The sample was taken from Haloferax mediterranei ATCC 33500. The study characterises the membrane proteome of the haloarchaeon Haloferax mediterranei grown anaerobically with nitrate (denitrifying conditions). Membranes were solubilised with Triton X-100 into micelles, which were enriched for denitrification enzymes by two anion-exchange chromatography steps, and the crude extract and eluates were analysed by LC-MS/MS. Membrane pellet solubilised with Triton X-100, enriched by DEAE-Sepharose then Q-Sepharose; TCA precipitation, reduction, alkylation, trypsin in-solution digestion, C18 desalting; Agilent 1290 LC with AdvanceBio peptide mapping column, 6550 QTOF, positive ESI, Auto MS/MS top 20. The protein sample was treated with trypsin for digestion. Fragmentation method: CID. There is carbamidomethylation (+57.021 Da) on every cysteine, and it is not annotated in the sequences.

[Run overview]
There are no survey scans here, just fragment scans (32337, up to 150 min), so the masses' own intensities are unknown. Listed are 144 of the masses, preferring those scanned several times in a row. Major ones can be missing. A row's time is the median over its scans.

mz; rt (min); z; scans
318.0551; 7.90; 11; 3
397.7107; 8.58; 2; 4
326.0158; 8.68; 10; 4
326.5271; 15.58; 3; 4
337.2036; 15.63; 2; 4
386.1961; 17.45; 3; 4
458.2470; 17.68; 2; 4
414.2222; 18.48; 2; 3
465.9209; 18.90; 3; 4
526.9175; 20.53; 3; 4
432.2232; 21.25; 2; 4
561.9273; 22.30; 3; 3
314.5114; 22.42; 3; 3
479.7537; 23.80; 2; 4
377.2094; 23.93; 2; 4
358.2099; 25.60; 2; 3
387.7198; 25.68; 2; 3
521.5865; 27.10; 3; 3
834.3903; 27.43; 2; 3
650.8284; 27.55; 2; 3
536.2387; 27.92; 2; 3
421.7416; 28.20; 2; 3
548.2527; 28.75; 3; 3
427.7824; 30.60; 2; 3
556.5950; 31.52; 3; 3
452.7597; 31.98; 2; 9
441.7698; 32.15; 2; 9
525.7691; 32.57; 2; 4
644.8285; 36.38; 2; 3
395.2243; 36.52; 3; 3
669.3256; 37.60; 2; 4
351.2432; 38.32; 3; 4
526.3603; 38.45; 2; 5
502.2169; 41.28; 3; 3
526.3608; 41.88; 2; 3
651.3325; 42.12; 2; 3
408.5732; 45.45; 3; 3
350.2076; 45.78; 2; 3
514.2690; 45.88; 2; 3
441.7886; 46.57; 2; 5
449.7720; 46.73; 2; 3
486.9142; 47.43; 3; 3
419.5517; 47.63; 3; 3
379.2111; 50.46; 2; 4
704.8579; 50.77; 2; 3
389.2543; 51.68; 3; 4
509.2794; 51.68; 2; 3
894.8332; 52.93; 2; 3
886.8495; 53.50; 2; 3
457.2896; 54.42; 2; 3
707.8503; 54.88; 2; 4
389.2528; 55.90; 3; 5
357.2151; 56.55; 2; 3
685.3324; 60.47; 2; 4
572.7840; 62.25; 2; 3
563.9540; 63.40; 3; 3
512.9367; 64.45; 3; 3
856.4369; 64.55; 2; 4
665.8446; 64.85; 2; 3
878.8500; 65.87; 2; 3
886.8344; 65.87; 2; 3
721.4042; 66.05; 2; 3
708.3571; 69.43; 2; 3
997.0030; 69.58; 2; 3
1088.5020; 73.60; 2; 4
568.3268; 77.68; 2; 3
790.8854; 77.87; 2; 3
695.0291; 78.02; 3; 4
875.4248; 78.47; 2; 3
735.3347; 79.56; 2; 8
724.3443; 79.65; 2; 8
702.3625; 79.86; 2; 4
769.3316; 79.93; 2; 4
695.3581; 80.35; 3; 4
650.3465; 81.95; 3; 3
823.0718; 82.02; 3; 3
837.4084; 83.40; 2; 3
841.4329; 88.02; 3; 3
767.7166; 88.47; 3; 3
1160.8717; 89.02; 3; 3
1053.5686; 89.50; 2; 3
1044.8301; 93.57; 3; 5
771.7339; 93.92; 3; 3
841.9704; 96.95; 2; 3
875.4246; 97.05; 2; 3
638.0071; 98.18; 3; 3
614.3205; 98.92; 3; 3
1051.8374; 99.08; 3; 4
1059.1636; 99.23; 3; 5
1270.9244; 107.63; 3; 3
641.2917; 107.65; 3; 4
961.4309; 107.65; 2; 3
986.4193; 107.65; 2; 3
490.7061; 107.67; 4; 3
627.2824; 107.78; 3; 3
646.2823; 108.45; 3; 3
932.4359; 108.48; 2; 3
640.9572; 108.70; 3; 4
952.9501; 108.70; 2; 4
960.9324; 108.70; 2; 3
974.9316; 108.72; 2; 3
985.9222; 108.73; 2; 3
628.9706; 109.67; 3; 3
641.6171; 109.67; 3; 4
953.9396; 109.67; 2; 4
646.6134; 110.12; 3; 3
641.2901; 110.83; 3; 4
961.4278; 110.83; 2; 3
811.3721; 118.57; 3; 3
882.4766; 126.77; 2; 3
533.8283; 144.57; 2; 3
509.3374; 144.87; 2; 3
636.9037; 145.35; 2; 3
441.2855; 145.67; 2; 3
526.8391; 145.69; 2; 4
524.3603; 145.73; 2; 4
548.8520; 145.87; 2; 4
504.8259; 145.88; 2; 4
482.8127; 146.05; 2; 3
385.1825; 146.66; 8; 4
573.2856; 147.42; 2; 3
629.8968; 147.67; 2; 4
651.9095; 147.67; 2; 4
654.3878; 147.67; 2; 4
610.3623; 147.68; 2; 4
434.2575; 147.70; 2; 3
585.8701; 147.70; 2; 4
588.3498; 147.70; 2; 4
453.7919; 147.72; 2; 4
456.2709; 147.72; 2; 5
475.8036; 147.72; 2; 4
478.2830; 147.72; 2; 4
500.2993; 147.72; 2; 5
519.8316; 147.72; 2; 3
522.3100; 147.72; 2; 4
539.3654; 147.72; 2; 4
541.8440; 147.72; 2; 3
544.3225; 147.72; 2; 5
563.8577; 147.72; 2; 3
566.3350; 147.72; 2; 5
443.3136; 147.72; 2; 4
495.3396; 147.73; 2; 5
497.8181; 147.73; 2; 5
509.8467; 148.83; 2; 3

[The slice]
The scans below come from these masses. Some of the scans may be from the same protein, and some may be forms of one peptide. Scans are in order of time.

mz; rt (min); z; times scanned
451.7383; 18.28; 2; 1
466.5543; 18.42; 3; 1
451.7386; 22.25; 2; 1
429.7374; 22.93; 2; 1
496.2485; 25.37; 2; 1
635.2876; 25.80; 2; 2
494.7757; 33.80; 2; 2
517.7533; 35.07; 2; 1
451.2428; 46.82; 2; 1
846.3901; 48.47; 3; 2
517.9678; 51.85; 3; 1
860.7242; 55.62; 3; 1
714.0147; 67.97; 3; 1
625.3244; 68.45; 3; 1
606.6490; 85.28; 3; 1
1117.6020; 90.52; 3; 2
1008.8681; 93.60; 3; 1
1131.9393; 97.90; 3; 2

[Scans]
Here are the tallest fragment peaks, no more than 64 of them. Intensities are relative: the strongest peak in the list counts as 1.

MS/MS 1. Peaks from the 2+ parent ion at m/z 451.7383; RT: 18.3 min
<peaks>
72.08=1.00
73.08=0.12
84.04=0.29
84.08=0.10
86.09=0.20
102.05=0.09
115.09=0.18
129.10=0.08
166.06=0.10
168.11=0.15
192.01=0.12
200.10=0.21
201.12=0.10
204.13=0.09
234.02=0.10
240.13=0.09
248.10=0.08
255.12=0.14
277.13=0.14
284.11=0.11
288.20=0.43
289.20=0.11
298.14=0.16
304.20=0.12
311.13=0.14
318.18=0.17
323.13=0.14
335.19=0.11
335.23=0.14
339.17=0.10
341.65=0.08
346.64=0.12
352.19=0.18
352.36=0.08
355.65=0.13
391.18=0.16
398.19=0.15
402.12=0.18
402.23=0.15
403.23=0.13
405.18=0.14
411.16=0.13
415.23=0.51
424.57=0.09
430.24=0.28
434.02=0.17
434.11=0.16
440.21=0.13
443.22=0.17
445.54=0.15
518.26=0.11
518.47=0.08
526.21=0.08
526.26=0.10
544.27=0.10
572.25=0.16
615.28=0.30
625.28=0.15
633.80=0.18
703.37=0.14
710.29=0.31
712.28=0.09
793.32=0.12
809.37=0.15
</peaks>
Interpretation: [Carbamyl]-GVGKDDIR (favoured)
Source protein: Elongation factor 1-alpha (tef1A, I3R1H3), if the peptide is right
Peak annotations:
y2 +IR	288.20
y3 +D	403.23
y4 +D	518.26
y6 +GK	703.37
y6++	352.19
b2 +[Carbamyl]-GV	200.10
b6	615.28
p-NH3++	443.22
V immonium	72.08
K-NH3 immonium	84.08
L/I immonium	86.09
V immonium M+1	73.08

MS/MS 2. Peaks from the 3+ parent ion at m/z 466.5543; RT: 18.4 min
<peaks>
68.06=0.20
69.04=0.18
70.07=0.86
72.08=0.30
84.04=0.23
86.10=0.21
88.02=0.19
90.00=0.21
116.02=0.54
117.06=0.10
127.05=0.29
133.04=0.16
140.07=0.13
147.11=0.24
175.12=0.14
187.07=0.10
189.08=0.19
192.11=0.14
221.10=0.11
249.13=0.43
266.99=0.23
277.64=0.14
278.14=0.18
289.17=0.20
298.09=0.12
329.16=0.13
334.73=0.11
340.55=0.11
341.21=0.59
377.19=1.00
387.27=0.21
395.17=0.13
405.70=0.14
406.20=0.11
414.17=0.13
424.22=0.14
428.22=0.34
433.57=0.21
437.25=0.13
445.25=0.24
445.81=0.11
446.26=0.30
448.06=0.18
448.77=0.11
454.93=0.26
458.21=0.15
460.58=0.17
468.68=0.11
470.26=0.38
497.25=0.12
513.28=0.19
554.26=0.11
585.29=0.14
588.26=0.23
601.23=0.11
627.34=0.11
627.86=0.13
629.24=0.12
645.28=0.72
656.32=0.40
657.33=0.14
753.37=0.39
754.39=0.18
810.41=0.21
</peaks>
Interpretation: RGDVCGPADEPPK (secure)
Source protein: Elongation factor 1-alpha (tef1A, I3R1H3)
Peak annotations:
y3 +PPK	341.21
y4 +E	470.26
y5 +D	585.29
y6 +A	656.32
y7 +P	753.37
y7++	377.19
y8 +G	810.41
y8++	405.70
b3 +RGD	329.16
b4 +V	428.22
b5 +C	588.26
b6 +G	645.28
P immonium	70.07
V immonium	72.08
E-H2O immonium	84.04
C(cam) immonium	133.04

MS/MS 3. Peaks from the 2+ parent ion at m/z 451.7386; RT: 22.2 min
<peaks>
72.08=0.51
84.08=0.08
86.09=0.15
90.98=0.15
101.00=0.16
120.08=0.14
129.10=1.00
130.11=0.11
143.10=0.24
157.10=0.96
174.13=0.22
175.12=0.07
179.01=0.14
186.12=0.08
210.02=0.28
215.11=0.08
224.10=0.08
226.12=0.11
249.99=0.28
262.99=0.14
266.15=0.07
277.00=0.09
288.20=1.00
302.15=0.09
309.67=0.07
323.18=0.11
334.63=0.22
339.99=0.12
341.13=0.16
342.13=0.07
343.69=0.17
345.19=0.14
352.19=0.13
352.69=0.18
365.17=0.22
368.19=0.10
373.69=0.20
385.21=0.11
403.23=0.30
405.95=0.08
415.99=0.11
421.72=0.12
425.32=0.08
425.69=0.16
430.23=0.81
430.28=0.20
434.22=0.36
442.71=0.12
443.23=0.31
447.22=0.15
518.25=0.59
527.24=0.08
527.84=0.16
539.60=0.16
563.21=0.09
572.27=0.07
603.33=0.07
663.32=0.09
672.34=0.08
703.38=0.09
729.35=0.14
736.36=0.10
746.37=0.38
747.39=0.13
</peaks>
Interpretation: GVGK[Carbamyl]DDIR (probable)
Source protein: Elongation factor 1-alpha (tef1A, I3R1H3)
Peak annotations:
y1 +R	175.12
y2 +I	288.20
y3 +D	403.23
y4 +D	518.25
y5++ +K[Carbamyl]	345.19
y6 +G	746.37
y6++	373.69
b2 +GV	157.10
b4 +GK[Carbamyl]	385.21
y5-NH3	672.34
y6-NH3	729.35
y6-NH3++	365.17
b4-NH3	368.19
a2	129.10
a3	186.12
p-NH3++	443.23
V immonium	72.08
L/I immonium	86.09
a2 M+1	130.11

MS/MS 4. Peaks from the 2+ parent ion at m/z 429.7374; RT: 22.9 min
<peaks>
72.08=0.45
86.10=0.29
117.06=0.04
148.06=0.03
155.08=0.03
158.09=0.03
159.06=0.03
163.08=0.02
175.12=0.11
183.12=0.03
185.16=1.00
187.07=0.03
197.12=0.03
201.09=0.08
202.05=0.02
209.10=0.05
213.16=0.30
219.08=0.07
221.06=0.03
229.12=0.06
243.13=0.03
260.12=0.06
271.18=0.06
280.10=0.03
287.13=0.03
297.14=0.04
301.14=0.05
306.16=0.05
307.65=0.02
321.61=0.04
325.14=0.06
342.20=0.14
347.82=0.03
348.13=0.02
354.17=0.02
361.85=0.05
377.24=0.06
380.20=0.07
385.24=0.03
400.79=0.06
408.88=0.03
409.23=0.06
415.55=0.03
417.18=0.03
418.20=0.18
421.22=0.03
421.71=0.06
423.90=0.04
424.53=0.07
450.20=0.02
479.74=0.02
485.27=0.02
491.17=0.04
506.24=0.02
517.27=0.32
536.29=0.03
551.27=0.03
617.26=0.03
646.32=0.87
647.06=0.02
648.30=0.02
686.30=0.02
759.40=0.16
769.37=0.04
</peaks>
Interpretation: VLEVNER (probable)
Source protein: Elongation factor 1-alpha (tef1A, I3R1H3)
Peak annotations:
y1 +R	175.12
y3 +NE	418.20
y4 +V	517.27
y5 +E	646.32
y6 +L	759.40
y6++	380.20
b2 +VL	213.16
b3 +E	342.20
y1-NH3	158.09
y2-NH3	287.13
a2	185.16
p-NH3++	421.22
int EV	229.12
int LE	243.13
V immonium	72.08
L/I immonium	86.10

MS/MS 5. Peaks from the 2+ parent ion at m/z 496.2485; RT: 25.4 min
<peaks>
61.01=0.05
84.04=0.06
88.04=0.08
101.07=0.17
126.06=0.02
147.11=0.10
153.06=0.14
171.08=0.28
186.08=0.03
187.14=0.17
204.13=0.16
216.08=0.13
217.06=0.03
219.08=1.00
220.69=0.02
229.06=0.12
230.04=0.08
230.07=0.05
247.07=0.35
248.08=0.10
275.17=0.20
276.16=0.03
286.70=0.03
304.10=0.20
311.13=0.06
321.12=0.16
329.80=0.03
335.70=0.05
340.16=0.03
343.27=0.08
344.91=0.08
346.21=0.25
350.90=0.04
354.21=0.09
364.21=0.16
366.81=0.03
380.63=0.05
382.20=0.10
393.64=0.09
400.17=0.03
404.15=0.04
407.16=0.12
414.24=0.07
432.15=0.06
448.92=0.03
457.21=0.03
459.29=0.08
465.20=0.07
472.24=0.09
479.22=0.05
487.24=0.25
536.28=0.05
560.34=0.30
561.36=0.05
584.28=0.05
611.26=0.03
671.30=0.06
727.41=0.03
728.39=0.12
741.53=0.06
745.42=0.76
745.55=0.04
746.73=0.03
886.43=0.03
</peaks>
Interpretation: DMGQTIAAGK (secure)
Source protein: Elongation factor 1-alpha (tef1A, I3R1H3)
Peak annotations:
y1 +K	147.11
y2 +G	204.13
y3 +A	275.17
y4 +A	346.21
y5 +I	459.29
y6 +T	560.34
y8 +GQ	745.42
b2 +DM	247.07
b3 +G	304.10
b4 +Q	432.15
y7-H2O++	335.70
y8-H2O	727.41
y8-NH3	728.39
y8-H2O++	364.21
a1	88.04
a2	219.08
p-H2O++	487.24
int QTIA	414.24
Q-NH3 immonium	84.04
Q immonium	101.07

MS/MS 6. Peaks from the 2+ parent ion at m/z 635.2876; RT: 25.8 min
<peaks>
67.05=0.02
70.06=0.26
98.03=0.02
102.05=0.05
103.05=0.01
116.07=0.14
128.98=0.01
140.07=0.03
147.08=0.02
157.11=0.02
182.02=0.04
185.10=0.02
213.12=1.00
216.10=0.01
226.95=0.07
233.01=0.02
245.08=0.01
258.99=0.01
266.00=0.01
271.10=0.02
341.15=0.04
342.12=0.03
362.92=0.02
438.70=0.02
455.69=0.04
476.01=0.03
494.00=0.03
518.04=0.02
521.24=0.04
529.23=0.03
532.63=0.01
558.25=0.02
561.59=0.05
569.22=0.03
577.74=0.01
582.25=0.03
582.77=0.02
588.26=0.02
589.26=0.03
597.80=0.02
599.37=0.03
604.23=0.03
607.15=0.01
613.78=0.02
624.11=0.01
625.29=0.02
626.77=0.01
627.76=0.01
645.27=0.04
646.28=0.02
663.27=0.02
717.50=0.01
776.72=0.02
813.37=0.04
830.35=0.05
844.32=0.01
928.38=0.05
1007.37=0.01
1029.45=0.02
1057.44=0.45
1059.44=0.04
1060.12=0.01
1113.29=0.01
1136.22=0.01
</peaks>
Relative to scan 2, this peptide measures about 128.08 Da lighter. Shared peaks include that scan's b5 and b6. Moved by the same mass: scan 2's y7 to 625.29 (y6 here).
Interpretation: RGDVCGPADEPP (probable)
Source protein: Elongation factor 1-alpha (tef1A, I3R1H3)
Peak annotations:
y1 +P	116.07
y2 +P	213.12
y6	625.29
b5	588.26
b6 +G	645.27
b8 +PA	813.37
b9 +D	928.38
b10 +E	1057.44
b10++	529.23
b11++ +P	577.74
b9-H2O++	455.69
b11-NH3++	569.22
p-NH3++	626.77
int DE	245.08
int GPAD	341.15
P immonium	70.06

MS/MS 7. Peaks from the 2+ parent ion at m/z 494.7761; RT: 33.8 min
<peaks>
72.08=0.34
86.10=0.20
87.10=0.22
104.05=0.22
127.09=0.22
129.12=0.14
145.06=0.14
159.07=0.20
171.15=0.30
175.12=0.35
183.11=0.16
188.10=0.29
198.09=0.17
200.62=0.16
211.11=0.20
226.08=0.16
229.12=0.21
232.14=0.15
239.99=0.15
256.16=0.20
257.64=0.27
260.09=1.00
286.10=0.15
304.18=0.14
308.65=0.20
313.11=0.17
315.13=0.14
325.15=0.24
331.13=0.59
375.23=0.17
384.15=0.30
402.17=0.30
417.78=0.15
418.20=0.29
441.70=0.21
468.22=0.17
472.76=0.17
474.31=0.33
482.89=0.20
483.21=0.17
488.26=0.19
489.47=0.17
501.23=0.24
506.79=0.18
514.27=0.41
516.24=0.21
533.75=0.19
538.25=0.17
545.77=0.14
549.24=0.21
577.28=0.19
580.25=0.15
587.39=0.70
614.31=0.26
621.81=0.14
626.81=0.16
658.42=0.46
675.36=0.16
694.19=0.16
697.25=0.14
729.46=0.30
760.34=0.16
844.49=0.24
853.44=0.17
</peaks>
Interpretation: SGDAAIVTVR (secure)
Source protein: Elongation factor 1-alpha (tef1A, I3R1H3)
Peak annotations:
y1 +R	175.12
y3 +TV	375.23
y4 +V	474.31
y5 +I	587.39
y6 +A	658.42
y7 +A	729.46
y8 +D	844.49
b2 +SG	145.06
b3 +D	260.09
b4 +A	331.13
b5 +A	402.17
b7 +IV	614.31
b4-H2O	313.11
b5-H2O	384.15
int GDAA	315.13
V immonium	72.08
L/I immonium	86.10

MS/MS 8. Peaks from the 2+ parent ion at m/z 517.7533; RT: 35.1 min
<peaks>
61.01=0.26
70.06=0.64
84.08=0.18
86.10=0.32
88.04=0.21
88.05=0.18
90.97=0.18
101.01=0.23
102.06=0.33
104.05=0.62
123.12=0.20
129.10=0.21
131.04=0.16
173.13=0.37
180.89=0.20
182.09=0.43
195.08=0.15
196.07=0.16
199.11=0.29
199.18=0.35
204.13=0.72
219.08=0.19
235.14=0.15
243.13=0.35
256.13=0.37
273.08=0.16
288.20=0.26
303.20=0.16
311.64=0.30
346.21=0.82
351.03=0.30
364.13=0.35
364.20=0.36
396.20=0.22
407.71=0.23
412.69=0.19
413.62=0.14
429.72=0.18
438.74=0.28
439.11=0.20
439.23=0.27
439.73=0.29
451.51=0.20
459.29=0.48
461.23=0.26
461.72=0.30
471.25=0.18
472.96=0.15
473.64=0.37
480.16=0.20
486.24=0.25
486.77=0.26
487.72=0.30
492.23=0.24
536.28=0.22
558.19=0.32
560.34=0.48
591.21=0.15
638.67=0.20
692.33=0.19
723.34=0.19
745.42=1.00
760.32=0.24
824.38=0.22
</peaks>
Relative to scan 5, the neutral mass is about 43.01 Da heavier. Shared peaks include scan 5's y2, y4, y5, y6 and y8.
Interpretation: [Carbamyl]-DMGQTIAAGK (favoured)
Source protein: Elongation factor 1-alpha (tef1A, I3R1H3), if the peptide is right
Peak annotations:
y2 +GK	204.13
y4 +AA	346.21
y5 +I	459.29
y6 +T	560.34
y8 +GQ	745.42
y9++ +M	438.74
b7	760.32
y1-H2O	129.10
b5-H2O	558.19
a1	131.04
K-NH3 immonium	84.08
L/I immonium	86.10
D immonium	88.04
M immonium	104.05

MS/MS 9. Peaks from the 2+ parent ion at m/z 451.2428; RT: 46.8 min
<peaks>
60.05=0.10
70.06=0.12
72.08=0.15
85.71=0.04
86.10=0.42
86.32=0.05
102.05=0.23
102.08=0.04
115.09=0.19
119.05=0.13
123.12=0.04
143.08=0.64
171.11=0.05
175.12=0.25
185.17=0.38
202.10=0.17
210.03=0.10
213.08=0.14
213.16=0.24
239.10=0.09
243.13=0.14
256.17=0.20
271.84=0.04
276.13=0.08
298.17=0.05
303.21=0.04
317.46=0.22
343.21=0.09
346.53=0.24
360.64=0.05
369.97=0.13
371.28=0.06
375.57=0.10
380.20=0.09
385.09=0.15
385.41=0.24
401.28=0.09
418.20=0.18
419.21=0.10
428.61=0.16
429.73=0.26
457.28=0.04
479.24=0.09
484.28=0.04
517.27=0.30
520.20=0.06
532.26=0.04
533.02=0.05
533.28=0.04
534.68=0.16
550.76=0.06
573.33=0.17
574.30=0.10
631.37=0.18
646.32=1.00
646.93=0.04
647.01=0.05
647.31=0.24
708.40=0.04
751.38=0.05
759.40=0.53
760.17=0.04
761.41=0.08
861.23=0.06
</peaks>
Relative to scan 4, the neutral mass is about 43.01 Da heavier. Recurring here: scan 4's y1, y3, y4, y5, y6 and y6++. Shifted by that mass: scan 4's b2 to 256.17.
Interpretation: [Carbamyl]-VLEVNER (probable)
Source protein: Elongation factor 1-alpha (tef1A, I3R1H3)
Peak annotations:
y1 +R	175.12
y3 +NE	418.20
y4 +V	517.27
y5 +E	646.32
y6 +L	759.40
y6++	380.20
b1 +[Carbamyl]-V	143.08
b2 +L	256.17
b4 +EV	484.28
a1	115.09
V immonium	72.08
L/I immonium	86.10
E immonium	102.05

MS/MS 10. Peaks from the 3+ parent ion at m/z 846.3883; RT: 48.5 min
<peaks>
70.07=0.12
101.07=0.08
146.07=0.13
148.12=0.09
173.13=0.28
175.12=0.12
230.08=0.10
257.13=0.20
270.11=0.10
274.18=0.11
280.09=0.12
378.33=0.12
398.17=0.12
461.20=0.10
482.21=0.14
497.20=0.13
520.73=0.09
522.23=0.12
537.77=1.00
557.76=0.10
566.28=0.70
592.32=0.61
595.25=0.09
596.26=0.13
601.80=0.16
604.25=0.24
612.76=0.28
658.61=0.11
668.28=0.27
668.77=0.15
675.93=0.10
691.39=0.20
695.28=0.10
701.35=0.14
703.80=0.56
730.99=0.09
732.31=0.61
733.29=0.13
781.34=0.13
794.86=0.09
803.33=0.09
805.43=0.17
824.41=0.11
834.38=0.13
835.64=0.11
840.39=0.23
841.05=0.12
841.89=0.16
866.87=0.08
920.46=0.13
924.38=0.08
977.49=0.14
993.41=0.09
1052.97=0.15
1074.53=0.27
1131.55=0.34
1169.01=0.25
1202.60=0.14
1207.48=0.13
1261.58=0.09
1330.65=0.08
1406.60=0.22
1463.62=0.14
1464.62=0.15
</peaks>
Interpretation: TVEMHHEEVDQAGPGDNVGFNVR (secure)
Source protein: Elongation factor 1-alpha (tef1A, I3R1H3)
Peak annotations:
y1 +R	175.12
y5	592.32
y6 +V	691.39
y7 +N	805.43
y8 +D	920.46
y9 +G	977.49
y10 +P	1074.53
y10++	537.77
y11 +G	1131.55
y11++	566.28
y12 +A	1202.60
y12++	601.80
y13 +Q	1330.65
y21++	1169.01
b4	461.20
b8	993.41
b8++	497.20
b10 +VD	1207.48
b10++	604.25
b11++ +Q	668.28
b12 +A	1406.60
b12++	703.80
b13 +G	1463.62
b13++	732.31
b16++ +PGD	866.87
y11-NH3++	557.76
b10-H2O++	595.25
b12-NH3++	695.28
a2	173.13
p-H2O+++	840.39
int QAG	257.13
int PGD	270.11
P immonium	70.07
Q immonium	101.07
b13 M+1	1464.62

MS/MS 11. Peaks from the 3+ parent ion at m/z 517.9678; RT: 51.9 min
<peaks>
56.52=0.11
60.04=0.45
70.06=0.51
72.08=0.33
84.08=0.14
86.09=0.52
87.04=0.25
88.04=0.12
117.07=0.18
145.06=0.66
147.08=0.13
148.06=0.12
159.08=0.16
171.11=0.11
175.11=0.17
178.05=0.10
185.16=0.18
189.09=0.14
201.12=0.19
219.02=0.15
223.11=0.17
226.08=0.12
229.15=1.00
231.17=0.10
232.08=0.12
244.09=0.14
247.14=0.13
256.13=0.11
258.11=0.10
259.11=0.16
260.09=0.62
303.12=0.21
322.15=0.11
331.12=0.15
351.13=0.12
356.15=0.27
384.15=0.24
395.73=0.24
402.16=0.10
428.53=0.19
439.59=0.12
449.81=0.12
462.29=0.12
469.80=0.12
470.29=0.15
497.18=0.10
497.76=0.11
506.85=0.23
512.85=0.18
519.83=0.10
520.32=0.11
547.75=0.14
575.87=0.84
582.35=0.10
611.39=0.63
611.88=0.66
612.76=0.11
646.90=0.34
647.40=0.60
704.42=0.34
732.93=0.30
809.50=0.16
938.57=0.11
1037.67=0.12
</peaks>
Compared with scan 7, this peptide measures about 563.34 Da heavier. Shared peaks include scan 7's b2, b3, b4 and b5. Moved by the same mass: scan 7's y3 to 938.57 (y8 here), y4 to 1037.67 (y9 here).
Interpretation: SGDAAIVTVRPQKPL (secure)
Source protein: Elongation factor 1-alpha (tef1A, I3R1H3)
Peak annotations:
y2 +PL	229.15
y5 +PQK	582.35
y8 +TVR	938.57
y8++	469.80
y9 +V	1037.67
y10++ +I	575.87
y11++ +A	611.39
y12++ +A	646.90
y13++ +D	704.42
y14++ +G	732.93
b2 +SG	145.06
b3 +D	260.09
b4 +A	331.12
b5 +A	402.16
b5-H2O	384.15
a1	60.04
a2	117.07
int VT	201.12
int GDA	244.09
P immonium	70.06
V immonium	72.08
K-NH3 immonium	84.08
L/I immonium	86.09

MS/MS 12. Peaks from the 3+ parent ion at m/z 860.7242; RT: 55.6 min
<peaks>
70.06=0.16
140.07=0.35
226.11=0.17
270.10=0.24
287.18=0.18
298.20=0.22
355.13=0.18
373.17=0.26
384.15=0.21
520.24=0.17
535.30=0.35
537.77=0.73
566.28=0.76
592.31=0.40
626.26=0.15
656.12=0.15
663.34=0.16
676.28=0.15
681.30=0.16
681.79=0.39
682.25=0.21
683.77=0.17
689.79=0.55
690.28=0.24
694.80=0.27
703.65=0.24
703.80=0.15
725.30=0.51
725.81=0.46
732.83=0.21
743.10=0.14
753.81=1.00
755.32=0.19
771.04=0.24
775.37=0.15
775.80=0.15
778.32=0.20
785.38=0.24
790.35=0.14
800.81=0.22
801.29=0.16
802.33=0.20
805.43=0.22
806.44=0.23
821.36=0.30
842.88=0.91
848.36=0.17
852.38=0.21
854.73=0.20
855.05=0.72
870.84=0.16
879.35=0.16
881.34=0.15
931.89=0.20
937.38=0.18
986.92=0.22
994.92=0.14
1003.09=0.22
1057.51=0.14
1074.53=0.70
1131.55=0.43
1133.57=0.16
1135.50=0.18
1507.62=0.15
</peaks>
Interpretation: [Carbamyl]-TVEMHHEEVDQAGPGDNVGFNVR (outside chance)
Source protein: Elongation factor 1-alpha (tef1A, I3R1H3), if the peptide is right
Peak annotations:
y4	535.30
y5 +G	592.31
y7 +NV	805.43
y10 +PGD	1074.53
y10++	537.77
y11 +G	1131.55
y11++	566.28
b3 +[Carbamyl]-TVE	373.17
b6 +MHH	778.32
b9 +EEV	1135.50
b11++ +DQ	689.79
b12++ +A	725.30
b13++ +G	753.81
b14++ +P	802.33
b18++	994.92
y10-NH3	1057.51
b16-H2O++	879.35
p-H2O+++	854.73
p-NH3+++	855.05
int PGDN	384.15
P immonium	70.06

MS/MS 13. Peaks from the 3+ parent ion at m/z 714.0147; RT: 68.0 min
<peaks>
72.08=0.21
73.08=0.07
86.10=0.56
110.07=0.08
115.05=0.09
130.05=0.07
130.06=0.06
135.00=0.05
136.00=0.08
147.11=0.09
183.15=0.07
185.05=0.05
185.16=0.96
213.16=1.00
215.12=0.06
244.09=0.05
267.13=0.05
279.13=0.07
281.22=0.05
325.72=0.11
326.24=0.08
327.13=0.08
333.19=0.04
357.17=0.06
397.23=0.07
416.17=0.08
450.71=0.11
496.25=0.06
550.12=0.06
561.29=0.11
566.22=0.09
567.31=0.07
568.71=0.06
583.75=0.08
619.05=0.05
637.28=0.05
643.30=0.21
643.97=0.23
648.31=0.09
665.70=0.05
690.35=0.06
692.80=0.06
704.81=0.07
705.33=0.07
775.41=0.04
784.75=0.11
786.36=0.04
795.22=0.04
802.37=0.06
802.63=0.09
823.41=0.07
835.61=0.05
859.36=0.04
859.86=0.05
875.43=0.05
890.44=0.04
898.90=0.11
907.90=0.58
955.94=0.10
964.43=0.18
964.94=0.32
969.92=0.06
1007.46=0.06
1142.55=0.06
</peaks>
Interpretation: VILPDNAGHSMDTVEDITGR (probable)
Source protein: tRNA (cytidine(56)-2'-O)-methyltransferase (HFX_1186, I3R3T9)
Peak annotations:
y3 +TGR	333.19
y6 +EDI	690.35
y16++	859.36
y17++ +P	907.90
y18++ +L	964.43
y18+++	643.30
b2 +VI	213.16
b3 +L	326.24
y4-NH3++	215.12
y17-H2O++	898.90
y18-NH3++	955.94
a2	185.16
V immonium	72.08
L/I immonium	86.10
H immonium	110.07
y16++ M+1	859.86
y18++ M+1	964.94

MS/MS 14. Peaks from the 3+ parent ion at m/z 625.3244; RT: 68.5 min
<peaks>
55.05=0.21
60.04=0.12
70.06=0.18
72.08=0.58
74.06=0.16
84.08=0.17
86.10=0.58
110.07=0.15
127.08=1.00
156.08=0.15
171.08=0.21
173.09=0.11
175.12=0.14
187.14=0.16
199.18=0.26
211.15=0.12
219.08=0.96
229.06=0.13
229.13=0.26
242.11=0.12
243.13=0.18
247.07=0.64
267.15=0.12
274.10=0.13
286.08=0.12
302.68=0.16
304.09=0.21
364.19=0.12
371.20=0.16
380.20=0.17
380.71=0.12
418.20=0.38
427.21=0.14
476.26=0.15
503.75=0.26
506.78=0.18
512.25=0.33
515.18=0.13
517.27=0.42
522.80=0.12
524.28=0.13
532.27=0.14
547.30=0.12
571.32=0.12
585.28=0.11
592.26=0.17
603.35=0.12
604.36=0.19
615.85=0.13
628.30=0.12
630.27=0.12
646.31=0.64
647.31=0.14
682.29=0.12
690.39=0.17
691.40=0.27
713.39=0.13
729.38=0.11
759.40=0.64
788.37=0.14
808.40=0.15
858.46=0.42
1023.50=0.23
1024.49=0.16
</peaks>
Relative to scan 9, the neutral mass is about 972.48 Da heavier. Shared peaks include scan 9's y1, y3, y4, y5, y6 and y6++.
Interpretation: DMGQTIAAGK[Carbamyl]VLEVNER (probable)
Source protein: Elongation factor 1-alpha (tef1A, I3R1H3)
Peak annotations:
y1 +R	175.12
y3 +NE	418.20
y4 +V	517.27
y5 +E	646.31
y6 +L	759.40
y6++	380.20
y7 +V	858.46
b2 +DM	247.07
b3 +G	304.09
b8	788.37
y5-H2O	628.30
y6-H2O++	371.20
y8-NH3++	506.78
y13-NH3++	713.39
b2-H2O	229.06
b3-H2O	286.08
a2	219.08
int GK[Carbamyl]	229.13
V immonium	72.08
L/I immonium	86.10

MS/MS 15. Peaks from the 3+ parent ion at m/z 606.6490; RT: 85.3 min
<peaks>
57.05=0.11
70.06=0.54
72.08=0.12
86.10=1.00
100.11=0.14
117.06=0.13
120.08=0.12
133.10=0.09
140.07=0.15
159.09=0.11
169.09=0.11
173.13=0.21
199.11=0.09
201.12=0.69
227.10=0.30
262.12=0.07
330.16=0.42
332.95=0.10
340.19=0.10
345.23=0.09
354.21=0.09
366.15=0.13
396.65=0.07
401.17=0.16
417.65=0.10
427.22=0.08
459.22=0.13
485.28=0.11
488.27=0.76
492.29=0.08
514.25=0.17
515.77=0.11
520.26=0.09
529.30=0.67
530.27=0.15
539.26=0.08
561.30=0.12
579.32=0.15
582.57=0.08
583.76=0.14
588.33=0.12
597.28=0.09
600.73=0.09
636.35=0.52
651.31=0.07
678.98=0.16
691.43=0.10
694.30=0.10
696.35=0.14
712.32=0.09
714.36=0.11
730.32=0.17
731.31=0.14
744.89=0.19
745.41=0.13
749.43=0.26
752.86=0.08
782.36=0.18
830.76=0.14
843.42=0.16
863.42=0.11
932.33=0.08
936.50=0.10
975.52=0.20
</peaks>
Interpretation: SIEPSSEIPELGSFAVR (secure)
Source protein: Elongation factor 1-alpha (tef1A, I3R1H3)
Peak annotations:
y3 +AVR	345.23
y4 +F	492.29
y5 +S	579.32
y6 +G	636.35
y7 +L	749.43
y9 +PE	975.52
y9++	488.27
y13++	696.35
y14++ +P	744.89
b2 +SI	201.12
b3 +E	330.16
b4 +P	427.22
b5 +S	514.25
b7 +SE	730.32
b8 +I	843.42
b7-H2O	712.32
a2	173.13
int EP-CO	199.11
int EP	227.10
int EPSS	401.17
P immonium	70.06
V immonium	72.08
L/I immonium	86.10
F immonium	120.08

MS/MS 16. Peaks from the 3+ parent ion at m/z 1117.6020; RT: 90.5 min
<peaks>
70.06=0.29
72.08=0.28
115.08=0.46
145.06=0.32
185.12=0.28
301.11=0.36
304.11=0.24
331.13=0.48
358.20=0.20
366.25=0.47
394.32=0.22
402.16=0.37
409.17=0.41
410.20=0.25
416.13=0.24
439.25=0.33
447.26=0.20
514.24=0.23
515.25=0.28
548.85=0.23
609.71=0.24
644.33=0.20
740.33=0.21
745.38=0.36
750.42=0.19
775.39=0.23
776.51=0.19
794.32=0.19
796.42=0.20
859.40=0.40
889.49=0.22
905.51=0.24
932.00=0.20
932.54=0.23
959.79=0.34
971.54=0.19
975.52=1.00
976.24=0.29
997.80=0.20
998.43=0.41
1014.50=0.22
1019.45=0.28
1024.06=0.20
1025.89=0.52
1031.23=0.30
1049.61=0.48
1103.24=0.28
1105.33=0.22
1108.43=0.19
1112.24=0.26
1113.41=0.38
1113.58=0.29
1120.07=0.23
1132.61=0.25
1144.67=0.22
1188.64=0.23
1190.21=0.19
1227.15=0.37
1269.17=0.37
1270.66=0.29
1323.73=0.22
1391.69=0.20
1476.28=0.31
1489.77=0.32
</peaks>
Compared with scan 11, this peptide measures about 1798.90 Da heavier. The peaks in common include that scan's b2, b4 and b5.
Interpretation: SGDAAIVTVRPQKPLSIEPSSEIPELGSFAVR (probable)
Source protein: Elongation factor 1-alpha (tef1A, I3R1H3)
Peak annotations:
y9	975.52
y13	1391.69
y23++	1269.17
b2 +SG	145.06
b4 +DA	331.13
b5 +A	402.16
b6 +I	515.25
b13	1323.73
b18++	932.00
b20++ +PS	1024.06
b23++ +SEI	1188.64
y12-NH3++	644.33
b9-H2O	796.42
b19-H2O++	971.54
int SSE	304.11
P immonium	70.06
V immonium	72.08

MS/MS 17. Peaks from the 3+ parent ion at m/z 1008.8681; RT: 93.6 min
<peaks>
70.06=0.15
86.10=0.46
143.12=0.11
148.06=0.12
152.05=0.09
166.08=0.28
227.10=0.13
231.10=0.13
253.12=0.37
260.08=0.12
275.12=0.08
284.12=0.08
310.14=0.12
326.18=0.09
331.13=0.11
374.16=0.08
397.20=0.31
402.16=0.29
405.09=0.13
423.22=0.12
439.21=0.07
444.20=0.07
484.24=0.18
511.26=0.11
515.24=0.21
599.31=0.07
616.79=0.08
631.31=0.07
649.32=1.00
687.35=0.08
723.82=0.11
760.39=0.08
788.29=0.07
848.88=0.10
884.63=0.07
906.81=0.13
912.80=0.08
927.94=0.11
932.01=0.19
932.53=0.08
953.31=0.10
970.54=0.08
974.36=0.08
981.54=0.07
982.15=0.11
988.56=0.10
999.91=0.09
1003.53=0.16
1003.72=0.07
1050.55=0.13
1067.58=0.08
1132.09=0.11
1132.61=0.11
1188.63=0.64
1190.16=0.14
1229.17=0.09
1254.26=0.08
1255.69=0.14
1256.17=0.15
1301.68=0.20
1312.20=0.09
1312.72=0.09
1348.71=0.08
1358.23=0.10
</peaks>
Against scan 16, the neutral mass is about 326.20 Da lighter. Recurring here: scan 16's b4, b5, b6, b18++ and b23++. Moved by the same mass: that scan's y9 to 649.32 (y6 here).
Interpretation: SGDAAIVTVRPQKPLSIEPSSEIPELGSF (probable)
Source protein: Elongation factor 1-alpha (tef1A, I3R1H3)
Peak annotations:
y1 +F	166.08
y2 +S	253.12
y3 +G	310.14
y4 +L	423.22
y6 +PE	649.32
y23++	1255.69
y24++ +I	1312.20
b3 +SGD	260.08
b4 +A	331.13
b5 +A	402.16
b6 +I	515.24
b10	970.54
b11 +P	1067.58
b18++	932.01
b22++	1132.09
b23++ +I	1188.63
b25++ +PE	1301.68
b26++ +L	1358.23
y6-H2O	631.31
b11-NH3	1050.55
a5	374.16
int EP	227.10
int PELG	397.20
int PELGS	484.24
P immonium	70.06
L/I immonium	86.10

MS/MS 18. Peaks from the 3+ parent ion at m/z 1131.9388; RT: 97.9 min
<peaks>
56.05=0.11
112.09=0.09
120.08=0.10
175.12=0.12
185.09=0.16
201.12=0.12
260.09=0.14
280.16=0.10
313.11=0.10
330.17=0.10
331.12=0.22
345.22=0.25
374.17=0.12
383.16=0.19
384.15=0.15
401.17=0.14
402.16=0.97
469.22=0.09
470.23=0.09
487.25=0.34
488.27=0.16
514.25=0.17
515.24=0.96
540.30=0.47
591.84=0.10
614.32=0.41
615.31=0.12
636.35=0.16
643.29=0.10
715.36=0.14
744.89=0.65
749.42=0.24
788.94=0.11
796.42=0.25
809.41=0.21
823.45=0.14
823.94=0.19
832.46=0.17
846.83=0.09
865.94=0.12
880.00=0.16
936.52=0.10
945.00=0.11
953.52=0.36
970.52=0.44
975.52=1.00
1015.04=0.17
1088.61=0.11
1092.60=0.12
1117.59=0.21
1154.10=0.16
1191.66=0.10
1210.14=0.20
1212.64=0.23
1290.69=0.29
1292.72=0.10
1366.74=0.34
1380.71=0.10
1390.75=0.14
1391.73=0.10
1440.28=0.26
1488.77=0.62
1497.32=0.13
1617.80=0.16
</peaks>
Relative to scan 16, the neutral mass is about 43.01 Da heavier. Shared peaks include scan 16's b4, b5, b6 and y9. Moved by the same mass, divided by the ion's charge: that scan's b13 to 1366.74, b18++ to 953.52, b23++ to 1210.14, y23++ to 1290.69.
Interpretation: SGDAAIVTVRPQK[Carbamyl]PLSIEPSSEIPELGSFAVR (uncertain)
Source protein: Elongation factor 1-alpha (tef1A, I3R1H3), if the peptide is right
Peak annotations:
y1 +R	175.12
y3 +AV	345.22
y6 +GSF	636.35
y7 +L	749.42
y9 +PE	975.52
y9++	488.27
y10 +I	1088.61
y13 +SSE	1391.73
y14 +P	1488.77
y14++	744.89
y15 +E	1617.80
y15++	809.41
y16++ +I	865.94
y22++	1212.64
y23++ +R	1290.69
y25++ +TV	1390.75
y26++ +V	1440.28
b3 +SGD	260.09
b4 +A	331.12
b5 +A	402.16
b6 +I	515.24
b7 +V	614.32
b8 +T	715.36
b10 +VR	970.52
b13 +PQK[Carbamyl]	1366.74
b15++ +PL	788.94
b16++ +S	832.46
b18++ +IE	953.52
b23++	1210.14
b4-H2O	313.11
b5-H2O	384.15
b9-H2O	796.42
b16-H2O++	823.45
b16-NH3++	823.94
b17-H2O++	880.00
b18-NH3++	945.00
a5	374.17
a6	487.25
int VT	201.12
int SIE	330.17
int EPSS	401.17
int PSSEI	514.25
int PLSIE	540.30
R-NH3 immonium	112.09
F immonium	120.08

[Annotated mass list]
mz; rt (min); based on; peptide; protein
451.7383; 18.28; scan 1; [Carbamyl]-GVGKDDIR (uncertain); tef1A, if the peptide is right
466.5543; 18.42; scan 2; RGDVCGPADEPPK; tef1A
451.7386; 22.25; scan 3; GVGK[Carbamyl]DDIR; tef1A
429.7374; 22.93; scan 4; VLEVNER; tef1A
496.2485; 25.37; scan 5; DMGQTIAAGK; tef1A
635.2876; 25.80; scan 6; RGDVCGPADEPP; tef1A
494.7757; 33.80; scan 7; SGDAAIVTVR; tef1A
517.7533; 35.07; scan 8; [Carbamyl]-DMGQTIAAGK (uncertain); tef1A, if the peptide is right
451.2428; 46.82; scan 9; [Carbamyl]-VLEVNER; tef1A
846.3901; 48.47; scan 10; TVEMHHEEVDQAGPGDNVGFNVR; tef1A
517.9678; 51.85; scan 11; SGDAAIVTVRPQKPL; tef1A
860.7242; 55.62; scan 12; [Carbamyl]-TVEMHHEEVDQAGPGDNVGFNVR (only a guess); tef1A, if the peptide is right
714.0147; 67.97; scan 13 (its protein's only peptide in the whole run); VILPDNAGHSMDTVEDITGR; tRNA (cytidine(56)-2'-O)-methyltransferase (I3R3T9) (rests on one peptide)
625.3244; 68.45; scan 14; DMGQTIAAGK[Carbamyl]VLEVNER; tef1A
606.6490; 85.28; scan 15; SIEPSSEIPELGSFAVR; tef1A
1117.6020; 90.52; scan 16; SGDAAIVTVRPQKPLSIEPSSEIPELGSFAVR; tef1A
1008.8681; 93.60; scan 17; SGDAAIVTVRPQKPLSIEPSSEIPELGSF; tef1A
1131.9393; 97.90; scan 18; SGDAAIVTVRPQK[Carbamyl]PLSIEPSSEIPELGSFAVR (uncertain); tef1A, if the peptide is right

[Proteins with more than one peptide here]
- Scans 2, 3, 4, 5, 6, 7, 9, 10, 11, 14, 15, 16 and 17: 12 peptides of Elongation factor 1-alpha (tef1A, I3R1H3). These scans cover residues 269-312 and 373-421 of its 421 residues. Scans 1, 8, 12 and 18 may belong here too.